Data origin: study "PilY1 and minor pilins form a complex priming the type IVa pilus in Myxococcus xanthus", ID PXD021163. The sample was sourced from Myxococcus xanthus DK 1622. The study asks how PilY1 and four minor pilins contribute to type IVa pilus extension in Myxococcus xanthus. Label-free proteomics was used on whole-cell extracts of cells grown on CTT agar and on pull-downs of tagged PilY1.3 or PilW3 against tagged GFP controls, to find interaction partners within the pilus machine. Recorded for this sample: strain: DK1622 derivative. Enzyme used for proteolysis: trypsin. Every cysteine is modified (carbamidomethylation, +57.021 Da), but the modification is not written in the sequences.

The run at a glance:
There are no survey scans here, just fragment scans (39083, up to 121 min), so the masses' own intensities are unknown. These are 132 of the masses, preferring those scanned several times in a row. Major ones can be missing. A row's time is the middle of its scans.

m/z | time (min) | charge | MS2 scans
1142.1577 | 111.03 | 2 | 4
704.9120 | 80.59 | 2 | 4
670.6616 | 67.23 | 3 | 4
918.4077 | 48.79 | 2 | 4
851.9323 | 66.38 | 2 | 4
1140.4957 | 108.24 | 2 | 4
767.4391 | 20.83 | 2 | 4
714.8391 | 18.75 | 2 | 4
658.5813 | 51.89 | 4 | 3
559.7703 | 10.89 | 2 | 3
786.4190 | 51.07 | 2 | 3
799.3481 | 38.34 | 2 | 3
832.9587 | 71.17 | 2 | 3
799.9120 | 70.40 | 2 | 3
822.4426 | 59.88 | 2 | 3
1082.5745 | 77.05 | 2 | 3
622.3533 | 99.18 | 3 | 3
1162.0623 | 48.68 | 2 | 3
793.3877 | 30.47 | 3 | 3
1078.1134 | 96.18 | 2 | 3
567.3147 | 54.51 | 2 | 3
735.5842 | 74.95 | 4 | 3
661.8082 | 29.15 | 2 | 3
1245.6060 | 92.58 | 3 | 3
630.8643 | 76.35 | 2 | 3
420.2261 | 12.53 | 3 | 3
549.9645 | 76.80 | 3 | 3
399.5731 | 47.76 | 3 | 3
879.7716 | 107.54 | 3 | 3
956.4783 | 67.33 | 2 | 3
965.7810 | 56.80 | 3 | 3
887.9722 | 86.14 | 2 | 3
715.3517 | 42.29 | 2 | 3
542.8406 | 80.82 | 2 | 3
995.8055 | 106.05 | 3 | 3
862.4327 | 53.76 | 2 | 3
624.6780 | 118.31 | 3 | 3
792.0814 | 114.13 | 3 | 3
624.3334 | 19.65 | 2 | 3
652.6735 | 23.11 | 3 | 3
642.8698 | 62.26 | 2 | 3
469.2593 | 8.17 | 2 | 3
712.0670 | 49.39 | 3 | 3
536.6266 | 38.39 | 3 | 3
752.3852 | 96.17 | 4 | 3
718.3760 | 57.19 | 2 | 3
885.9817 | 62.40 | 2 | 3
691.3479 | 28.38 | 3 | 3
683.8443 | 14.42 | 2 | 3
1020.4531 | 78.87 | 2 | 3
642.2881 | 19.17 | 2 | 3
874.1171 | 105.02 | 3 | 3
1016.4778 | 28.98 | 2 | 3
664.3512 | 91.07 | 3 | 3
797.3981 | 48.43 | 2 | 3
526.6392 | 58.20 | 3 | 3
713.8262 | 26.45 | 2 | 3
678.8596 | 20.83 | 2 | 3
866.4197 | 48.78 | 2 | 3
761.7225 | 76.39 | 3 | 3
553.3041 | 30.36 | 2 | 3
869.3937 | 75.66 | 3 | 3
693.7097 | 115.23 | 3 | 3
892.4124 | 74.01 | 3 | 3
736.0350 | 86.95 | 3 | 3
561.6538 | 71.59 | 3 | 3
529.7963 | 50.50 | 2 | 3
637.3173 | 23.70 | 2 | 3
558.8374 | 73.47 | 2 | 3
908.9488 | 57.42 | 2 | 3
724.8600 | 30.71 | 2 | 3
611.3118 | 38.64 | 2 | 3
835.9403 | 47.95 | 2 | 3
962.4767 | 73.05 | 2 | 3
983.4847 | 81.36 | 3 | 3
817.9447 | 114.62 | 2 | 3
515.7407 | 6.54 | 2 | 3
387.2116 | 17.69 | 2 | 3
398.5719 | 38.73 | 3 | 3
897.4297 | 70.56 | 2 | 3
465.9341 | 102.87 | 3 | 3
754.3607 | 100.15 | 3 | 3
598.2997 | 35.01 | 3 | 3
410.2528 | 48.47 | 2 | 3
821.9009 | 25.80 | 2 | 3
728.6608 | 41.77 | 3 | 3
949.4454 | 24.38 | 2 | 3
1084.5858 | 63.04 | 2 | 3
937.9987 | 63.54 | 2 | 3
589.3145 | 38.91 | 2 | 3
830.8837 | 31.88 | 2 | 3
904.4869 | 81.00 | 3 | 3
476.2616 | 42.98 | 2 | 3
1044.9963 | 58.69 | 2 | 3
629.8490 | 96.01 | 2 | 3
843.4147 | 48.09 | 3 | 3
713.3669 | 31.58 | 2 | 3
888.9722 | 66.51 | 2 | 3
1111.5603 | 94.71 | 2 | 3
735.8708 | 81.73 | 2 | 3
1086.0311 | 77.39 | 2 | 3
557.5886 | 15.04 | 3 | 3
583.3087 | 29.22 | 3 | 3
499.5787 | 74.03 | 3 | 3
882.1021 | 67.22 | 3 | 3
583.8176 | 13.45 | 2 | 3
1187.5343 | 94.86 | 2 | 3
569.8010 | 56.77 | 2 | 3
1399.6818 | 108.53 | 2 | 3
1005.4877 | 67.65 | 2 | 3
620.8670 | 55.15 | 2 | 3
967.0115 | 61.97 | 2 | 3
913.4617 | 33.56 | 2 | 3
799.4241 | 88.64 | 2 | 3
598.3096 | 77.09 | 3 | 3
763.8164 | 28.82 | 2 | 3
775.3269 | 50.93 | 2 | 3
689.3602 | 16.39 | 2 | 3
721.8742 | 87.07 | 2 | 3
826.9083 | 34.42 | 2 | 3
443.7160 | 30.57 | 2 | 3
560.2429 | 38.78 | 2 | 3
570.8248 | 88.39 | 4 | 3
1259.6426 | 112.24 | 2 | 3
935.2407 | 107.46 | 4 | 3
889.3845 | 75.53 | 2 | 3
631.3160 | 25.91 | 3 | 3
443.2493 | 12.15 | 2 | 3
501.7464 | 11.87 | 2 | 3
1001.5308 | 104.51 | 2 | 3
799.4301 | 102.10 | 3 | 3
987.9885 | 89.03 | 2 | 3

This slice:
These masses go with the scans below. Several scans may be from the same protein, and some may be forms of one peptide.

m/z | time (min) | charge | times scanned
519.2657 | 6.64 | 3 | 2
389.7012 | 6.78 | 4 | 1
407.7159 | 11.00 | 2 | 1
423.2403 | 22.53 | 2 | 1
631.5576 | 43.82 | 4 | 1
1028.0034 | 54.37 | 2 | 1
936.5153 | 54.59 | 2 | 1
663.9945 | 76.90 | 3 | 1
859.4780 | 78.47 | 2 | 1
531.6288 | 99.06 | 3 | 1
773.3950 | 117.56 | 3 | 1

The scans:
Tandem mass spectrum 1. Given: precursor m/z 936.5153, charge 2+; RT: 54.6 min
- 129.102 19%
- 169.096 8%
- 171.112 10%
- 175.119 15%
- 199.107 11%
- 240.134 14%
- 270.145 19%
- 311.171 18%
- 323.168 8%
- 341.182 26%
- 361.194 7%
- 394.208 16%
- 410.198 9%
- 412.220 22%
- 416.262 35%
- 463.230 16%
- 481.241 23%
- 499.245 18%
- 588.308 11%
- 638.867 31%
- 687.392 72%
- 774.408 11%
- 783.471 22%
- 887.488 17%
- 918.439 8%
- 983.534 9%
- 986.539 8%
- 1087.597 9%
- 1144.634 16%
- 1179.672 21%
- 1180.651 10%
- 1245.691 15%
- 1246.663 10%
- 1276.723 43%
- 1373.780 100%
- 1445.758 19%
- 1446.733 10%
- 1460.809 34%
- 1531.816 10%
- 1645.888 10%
Ions assigned:
  175.12 y1
  783.47 y7
  1179.67 y11
  1276.72 y12
  638.87 y12^2
  1373.78 y13
  687.39 y13^2
  1460.81 y14
  199.11 b2
  270.15 b3
  341.18 b4
  412.22 b5
  323.17 b4-18
  394.21 b5-18
  481.24 b6-18
  171.11 a2
  169.10 PA internal
  240.13 PAA internal
  311.17 PAAA internal
Peptide call: TPAAASPPPVAEPTVITPR
Confidence: 0.99
From: Membrane protein (MXAN_4740, Q1D371)

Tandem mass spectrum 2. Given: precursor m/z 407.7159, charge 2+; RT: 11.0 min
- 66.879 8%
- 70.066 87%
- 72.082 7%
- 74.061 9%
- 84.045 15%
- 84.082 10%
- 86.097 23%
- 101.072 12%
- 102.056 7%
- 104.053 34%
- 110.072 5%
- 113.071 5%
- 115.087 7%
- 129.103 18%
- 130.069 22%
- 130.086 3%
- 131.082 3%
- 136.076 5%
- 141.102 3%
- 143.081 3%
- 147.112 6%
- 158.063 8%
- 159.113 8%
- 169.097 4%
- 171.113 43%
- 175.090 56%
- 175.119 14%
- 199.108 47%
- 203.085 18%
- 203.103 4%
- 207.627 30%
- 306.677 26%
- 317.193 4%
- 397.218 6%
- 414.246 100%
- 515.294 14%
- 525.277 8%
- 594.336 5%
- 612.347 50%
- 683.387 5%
Ions assigned:
  175.12 y1
  317.19 y3
  414.25 y4
  207.63 y4^2
  515.29 y5
  612.35 y6
  306.68 y6^2
  683.39 y7
  203.09 b2
  397.22 y4-17
  594.34 y6-18
  175.09 a2
  115.09 AA-28 internal
  141.10 AP-28 internal
  143.08 AA internal
  169.10 AP internal
  171.11 PT-28 internal
  199.11 PT internal
  70.07 imm. P
  74.06 imm. T
  104.05 imm. M
Peptide call: MAPTPAAR
Confidence: 0.99
From: Uncharacterized protein (MXAN_6116, Q1CZC2)

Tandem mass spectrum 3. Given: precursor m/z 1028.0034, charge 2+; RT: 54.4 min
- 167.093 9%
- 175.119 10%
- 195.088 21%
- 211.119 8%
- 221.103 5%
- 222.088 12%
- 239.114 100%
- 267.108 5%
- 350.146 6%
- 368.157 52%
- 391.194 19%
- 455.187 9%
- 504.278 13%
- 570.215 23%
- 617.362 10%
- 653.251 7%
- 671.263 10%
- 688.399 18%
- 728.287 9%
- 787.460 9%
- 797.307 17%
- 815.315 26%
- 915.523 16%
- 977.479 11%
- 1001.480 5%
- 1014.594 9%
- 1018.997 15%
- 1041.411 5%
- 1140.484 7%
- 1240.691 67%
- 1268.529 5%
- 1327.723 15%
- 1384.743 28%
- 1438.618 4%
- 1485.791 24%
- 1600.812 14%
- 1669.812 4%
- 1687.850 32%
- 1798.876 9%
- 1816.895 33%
Ions assigned:
  175.12 y1
  391.19 y3
  504.28 y4
  617.36 y5
  688.40 y6
  787.46 y7
  915.52 y8
  1014.59 y9
  1240.69 y11
  1327.72 y12
  1384.74 y13
  1485.79 y14
  1600.81 y15
  1687.85 y16
  1816.90 y17
  977.48 y18^2
  239.11 b2
  368.16 b3
  455.19 b4
  570.22 b5
  671.26 b6
  728.29 b7
  815.32 b8
  1041.41 b10
  1140.48 b11
  1268.53 b12
  1798.88 y17-18
  221.10 b2-18
  350.15 b3-18
  653.25 b6-18
  797.31 b8-18
  211.12 a2
  1019.00 prec-18^2
  267.11 HE internal
Peptide call: THESDTGSPEVQVALLSER
Confidence: 0.99
From: Small ribosomal subunit protein uS15 (rpsO, Q1DAM2)

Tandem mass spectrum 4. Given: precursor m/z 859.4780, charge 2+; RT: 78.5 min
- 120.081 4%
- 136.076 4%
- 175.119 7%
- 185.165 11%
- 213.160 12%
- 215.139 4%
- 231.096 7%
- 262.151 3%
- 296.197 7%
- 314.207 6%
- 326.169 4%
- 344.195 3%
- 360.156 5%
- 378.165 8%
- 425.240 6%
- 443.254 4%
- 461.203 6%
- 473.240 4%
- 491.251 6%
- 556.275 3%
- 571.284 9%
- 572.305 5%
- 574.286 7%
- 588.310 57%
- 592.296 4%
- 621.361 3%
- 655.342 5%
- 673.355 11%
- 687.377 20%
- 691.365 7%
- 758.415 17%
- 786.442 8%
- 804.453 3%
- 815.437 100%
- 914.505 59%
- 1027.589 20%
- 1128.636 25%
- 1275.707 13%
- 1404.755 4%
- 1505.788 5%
Ions assigned:
  175.12 y1
  262.15 y2
  588.31 y5
  687.38 y6
  758.42 y7
  815.44 y8
  914.51 y9
  1027.59 y10
  1128.64 y11
  1275.71 y12
  1404.76 y13
  1505.79 y14
  213.16 b2
  314.21 b3
  443.25 b4
  691.37 b6
  804.45 b7
  571.28 y5-17
  296.20 b3-18
  425.24 b4-18
  572.31 b5-18
  673.36 b6-18
  786.44 b7-18
  185.17 a2
  215.14 LT internal
  231.10 TE internal
  360.16 TEF-18 internal
  378.17 TEF internal
  491.25 LTEF internal
  120.08 imm. F
Peptide call: VLTEFTLVGAVPTQSR
Confidence: 0.99
From: Uncharacterized protein (MXAN_6116, Q1CZC2)

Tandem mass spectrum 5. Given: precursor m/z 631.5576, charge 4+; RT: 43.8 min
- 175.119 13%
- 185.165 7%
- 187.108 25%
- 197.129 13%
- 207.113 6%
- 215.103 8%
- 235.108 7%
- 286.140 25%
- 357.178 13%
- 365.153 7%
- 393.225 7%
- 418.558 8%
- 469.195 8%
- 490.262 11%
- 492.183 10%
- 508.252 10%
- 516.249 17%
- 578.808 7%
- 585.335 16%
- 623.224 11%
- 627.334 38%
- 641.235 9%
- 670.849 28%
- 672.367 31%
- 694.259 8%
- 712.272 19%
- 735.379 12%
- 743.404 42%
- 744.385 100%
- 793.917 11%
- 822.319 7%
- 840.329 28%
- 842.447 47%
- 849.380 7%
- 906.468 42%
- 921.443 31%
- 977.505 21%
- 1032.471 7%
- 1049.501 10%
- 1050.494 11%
Ions assigned:
  175.12 y1
  490.26 y4
  578.81 y10^2
  627.33 y11^2
  418.56 y11^3
  670.85 y12^2
  744.39 y13^2
  793.92 y14^2
  842.45 y15^2
  906.47 y16^2
  641.24 b5
  712.27 b6
  840.33 b7
  469.20 b8^2
  735.38 y13-18^2
  492.18 b4-18
  623.22 b5-18
  694.26 b6-18
  822.32 b7-18
  187.11 VS internal
  197.13 PV internal
  207.11 FS-28 internal
  235.11 FS internal
Peptide call: EQHDMAQPVFSPAVQRPDEVSR
Confidence: 0.90
From: Uncharacterized protein (MXAN_6116, Q1CZC2)

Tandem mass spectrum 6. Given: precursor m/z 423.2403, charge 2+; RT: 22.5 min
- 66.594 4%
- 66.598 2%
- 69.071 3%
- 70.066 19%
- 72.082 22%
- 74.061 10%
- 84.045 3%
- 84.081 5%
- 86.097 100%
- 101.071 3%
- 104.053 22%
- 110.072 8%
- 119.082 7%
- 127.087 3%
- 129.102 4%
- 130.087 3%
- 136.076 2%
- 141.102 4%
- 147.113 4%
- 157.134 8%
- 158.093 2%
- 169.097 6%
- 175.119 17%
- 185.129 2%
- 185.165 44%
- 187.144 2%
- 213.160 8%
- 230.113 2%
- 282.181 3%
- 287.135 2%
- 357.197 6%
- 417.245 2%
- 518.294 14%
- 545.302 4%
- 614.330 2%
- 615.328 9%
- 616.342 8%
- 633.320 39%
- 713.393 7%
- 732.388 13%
Ions assigned:
  175.12 y1
  417.25 y3
  518.29 y4
  633.32 y5
  732.39 y6
  213.16 b2
  158.09 y1-17
  287.14 y2-17
  185.17 a2
  72.08 imm. V
  74.06 imm. T
  84.05 imm. E-18
  86.10 imm. L/I
Peptide call: IVDTLER
Confidence: 0.98
From: Uncharacterized protein (MXAN_6116, Q1CZC2)

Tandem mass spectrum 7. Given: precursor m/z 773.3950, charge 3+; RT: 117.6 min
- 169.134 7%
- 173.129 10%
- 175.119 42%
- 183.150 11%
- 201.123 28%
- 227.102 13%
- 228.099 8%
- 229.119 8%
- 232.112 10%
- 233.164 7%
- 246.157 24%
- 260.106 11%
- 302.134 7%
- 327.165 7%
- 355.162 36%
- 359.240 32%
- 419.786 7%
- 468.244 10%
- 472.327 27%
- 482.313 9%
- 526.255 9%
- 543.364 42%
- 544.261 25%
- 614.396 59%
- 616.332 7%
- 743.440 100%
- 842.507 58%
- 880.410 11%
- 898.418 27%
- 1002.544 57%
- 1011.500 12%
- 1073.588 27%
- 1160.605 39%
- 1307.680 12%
Ions assigned:
  175.12 y1
  246.16 y2
  359.24 y3
  472.33 y4
  543.36 y5
  614.40 y6
  743.44 y7
  842.51 y8
  1002.54 y9
  1073.59 y10
  1160.61 y11
  1307.68 y12
  201.12 b2
  544.26 b5
  898.42 b8
  1011.50 b9
  526.26 b5-18
  880.41 b8-18
  173.13 a2
  227.10 EP internal
  229.12 VE internal
  232.11 CV-28 internal
  260.11 CV internal
  302.13 SVD internal
  355.16 PEQ internal
  468.24 PEQL internal
Peptide call: LSVDEPEQLFSACVEAALLAR
Confidence: 0.99
From: D-alanyl-D-alanine carboxypeptidase/D-alanyl-D-alanine-endopeptidase (MXAN_3130, Q1D7P0)

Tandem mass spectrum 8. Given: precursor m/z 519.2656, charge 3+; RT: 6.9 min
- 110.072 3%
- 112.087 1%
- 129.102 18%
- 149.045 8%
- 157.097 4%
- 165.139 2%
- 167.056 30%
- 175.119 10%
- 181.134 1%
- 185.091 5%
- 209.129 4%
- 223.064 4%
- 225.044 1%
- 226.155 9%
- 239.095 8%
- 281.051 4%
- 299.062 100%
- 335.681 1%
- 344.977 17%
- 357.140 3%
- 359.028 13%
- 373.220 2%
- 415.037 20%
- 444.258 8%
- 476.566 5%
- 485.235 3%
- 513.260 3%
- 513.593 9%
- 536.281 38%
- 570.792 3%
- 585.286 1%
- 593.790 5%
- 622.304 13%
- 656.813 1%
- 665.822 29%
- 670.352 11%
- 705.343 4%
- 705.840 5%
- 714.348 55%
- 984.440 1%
Ions assigned:
  175.12 y1
  373.22 y3
  444.26 y4
  670.35 y6
  335.68 y6^2
  536.28 y10^2
  593.79 y11^2
  622.30 y12^2
  665.82 y13^2
  714.35 y14^2
  476.57 y14^3
  226.16 b2
  157.10 b3^2
  485.24 b5
  585.29 y11-17^2
  656.81 y13-18^2
  705.34 y14-18^2
  705.84 y14-17^2
  209.13 b2-17
  513.26 prec-18^3
  513.59 prec-17^3
  185.09 PS internal
  357.14 PSGN(+0.98) internal
  112.09 imm. R-17
Peptide call: KPSGN(+0.98)GTSRPEAPTR
Confidence: 0.99
From: histidine kinase (MXAN_6735, Q1CXM1)

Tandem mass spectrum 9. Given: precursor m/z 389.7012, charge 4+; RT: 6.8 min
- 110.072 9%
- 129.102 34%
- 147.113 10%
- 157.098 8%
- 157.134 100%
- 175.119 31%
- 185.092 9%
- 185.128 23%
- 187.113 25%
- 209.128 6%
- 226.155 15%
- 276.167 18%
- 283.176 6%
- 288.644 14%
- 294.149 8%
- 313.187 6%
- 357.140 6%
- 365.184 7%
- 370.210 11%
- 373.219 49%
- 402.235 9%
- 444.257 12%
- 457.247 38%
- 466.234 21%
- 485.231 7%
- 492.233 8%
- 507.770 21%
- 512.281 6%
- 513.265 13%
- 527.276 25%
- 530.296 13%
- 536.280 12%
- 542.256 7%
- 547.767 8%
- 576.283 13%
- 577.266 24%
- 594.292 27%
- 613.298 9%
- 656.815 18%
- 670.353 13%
The same neutral mass as scan 8, in a different charge state and at about the same time. Recurring here: scan 8's b2, b3^2, b5, y1, y3, y4, y6 and y10^2.
Ions assigned:
  175.12 y1
  276.17 y2
  373.22 y3
  187.11 y3^2
  444.26 y4
  670.35 y6
  457.25 y8^2
  507.77 y9^2
  536.28 y10^2
  226.16 b2
  313.19 b3
  157.10 b3^2
  370.21 b4
  485.23 b5
  542.26 b6
  527.28 y10-18^2
  613.30 y12-18^2
  656.82 y13-18^2
  209.13 b2-17
  547.77 b11-18^2
  185.09 PS internal
  357.14 PSGN(+0.98) internal
Peptide call: KPSGN(+0.98)GTSRPEAPTR
Confidence: 0.98
From: histidine kinase (MXAN_6735, Q1CXM1)

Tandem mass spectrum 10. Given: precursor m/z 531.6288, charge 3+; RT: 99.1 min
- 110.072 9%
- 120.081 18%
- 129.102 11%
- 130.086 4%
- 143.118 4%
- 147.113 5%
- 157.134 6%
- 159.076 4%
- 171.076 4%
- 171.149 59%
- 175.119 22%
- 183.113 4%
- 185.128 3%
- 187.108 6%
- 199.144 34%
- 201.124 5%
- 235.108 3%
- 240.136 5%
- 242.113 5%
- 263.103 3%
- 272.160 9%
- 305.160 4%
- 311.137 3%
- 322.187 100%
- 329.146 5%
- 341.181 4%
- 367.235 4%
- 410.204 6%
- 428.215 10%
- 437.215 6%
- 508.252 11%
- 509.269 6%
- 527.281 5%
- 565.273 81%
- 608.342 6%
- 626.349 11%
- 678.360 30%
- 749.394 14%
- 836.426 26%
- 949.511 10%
Ions assigned:
  175.12 y1
  322.19 y2
  437.22 y3
  508.25 y4
  565.27 y5
  678.36 y6
  749.39 y7
  836.43 y8
  949.51 y9
  199.14 b2
  305.16 y2-17
  410.20 y8-17^2
  527.28 b6-18
  626.35 b7-18
  171.15 a2
  157.13 AL-28 internal
  159.08 AS internal
  183.11 LS-18 internal
  185.13 AL internal
  187.11 VS internal
  201.12 LS internal
  235.11 DF-28 internal
  263.10 DF internal
  272.16 LSA internal
  120.08 imm. F
Peptide call: VVSTASVLSALGADFR
Confidence: 0.99
From: D-alanyl-D-alanine carboxypeptidase/D-alanyl-D-alanine-endopeptidase (MXAN_3130, Q1D7P0)

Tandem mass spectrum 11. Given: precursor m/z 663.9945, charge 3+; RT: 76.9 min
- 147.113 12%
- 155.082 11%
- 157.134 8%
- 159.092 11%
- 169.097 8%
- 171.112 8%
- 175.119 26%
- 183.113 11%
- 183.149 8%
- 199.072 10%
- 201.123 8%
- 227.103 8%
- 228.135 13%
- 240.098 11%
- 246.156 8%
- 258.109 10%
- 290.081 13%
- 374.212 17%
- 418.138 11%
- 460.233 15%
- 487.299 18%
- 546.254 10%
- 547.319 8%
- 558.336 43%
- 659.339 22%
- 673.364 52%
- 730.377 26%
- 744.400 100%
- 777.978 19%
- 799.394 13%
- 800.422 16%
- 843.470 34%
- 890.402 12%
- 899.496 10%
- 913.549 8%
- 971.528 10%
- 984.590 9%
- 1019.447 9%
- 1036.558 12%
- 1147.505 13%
Ions assigned:
  175.12 y1
  246.16 y2
  374.21 y3
  487.30 y4
  558.34 y5
  673.36 y6
  744.40 y7
  843.47 y8
  971.53 y9
  546.25 b5
  659.34 b6
  730.38 b7
  890.40 b8
  1019.45 b9
  1147.51 b10
  171.11 VA internal
  227.10 PE internal
  228.14 QV internal
  240.10 EQ-18 internal
  258.11 EQ internal
  290.08 CE internal
  418.14 CEQ internal
Peptide call: FPETALACEQVADALQAR
Confidence: 0.99
From: D-alanyl-D-alanine carboxypeptidase/D-alanyl-D-alanine-endopeptidase (MXAN_3130, Q1D7P0)

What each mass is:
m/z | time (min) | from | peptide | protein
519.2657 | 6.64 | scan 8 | KPSGN(+0.98)GTSRPEAPTR | histidine kinase (Q1CXM1)
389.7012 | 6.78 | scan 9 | KPSGN(+0.98)GTSRPEAPTR | histidine kinase (Q1CXM1)
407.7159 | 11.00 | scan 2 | MAPTPAAR | Uncharacterized protein (Q1CZC2)
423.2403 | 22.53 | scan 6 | IVDTLER | Uncharacterized protein (Q1CZC2)
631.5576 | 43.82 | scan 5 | EQHDMAQPVFSPAVQRPDEVSR | Uncharacterized protein (Q1CZC2)
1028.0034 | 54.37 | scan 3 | THESDTGSPEVQVALLSER | rpsO
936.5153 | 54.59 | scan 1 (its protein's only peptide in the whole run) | TPAAASPPPVAEPTVITPR | Membrane protein (Q1D371) (rests on one peptide)
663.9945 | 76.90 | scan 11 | FPETALACEQVADALQAR | D-alanyl-D-alanine carboxypeptidase/D-alanyl-D-alanine-endopeptidase (Q1D7P0)
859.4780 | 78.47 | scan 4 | VLTEFTLVGAVPTQSR | Uncharacterized protein (Q1CZC2)
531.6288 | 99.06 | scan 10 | VVSTASVLSALGADFR | D-alanyl-D-alanine carboxypeptidase/D-alanyl-D-alanine-endopeptidase (Q1D7P0)
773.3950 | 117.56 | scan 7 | LSVDEPEQLFSACVEAALLAR | D-alanyl-D-alanine carboxypeptidase/D-alanyl-D-alanine-endopeptidase (Q1D7P0)

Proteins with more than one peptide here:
- Scans 2, 4, 5 and 6: 4 peptides of Uncharacterized protein (MXAN_6116, Q1CZC2). These scans cover residues 189-195, 230-245, 289-296 and 311-332 of its 419 residues.
- Scans 7, 10 and 11: 3 peptides of D-alanyl-D-alanine carboxypeptidase/D-alanyl-D-alanine-endopeptidase (MXAN_3130, Q1D7P0). These scans cover residues 79-94, 129-146 and 266-286 of its 494 residues.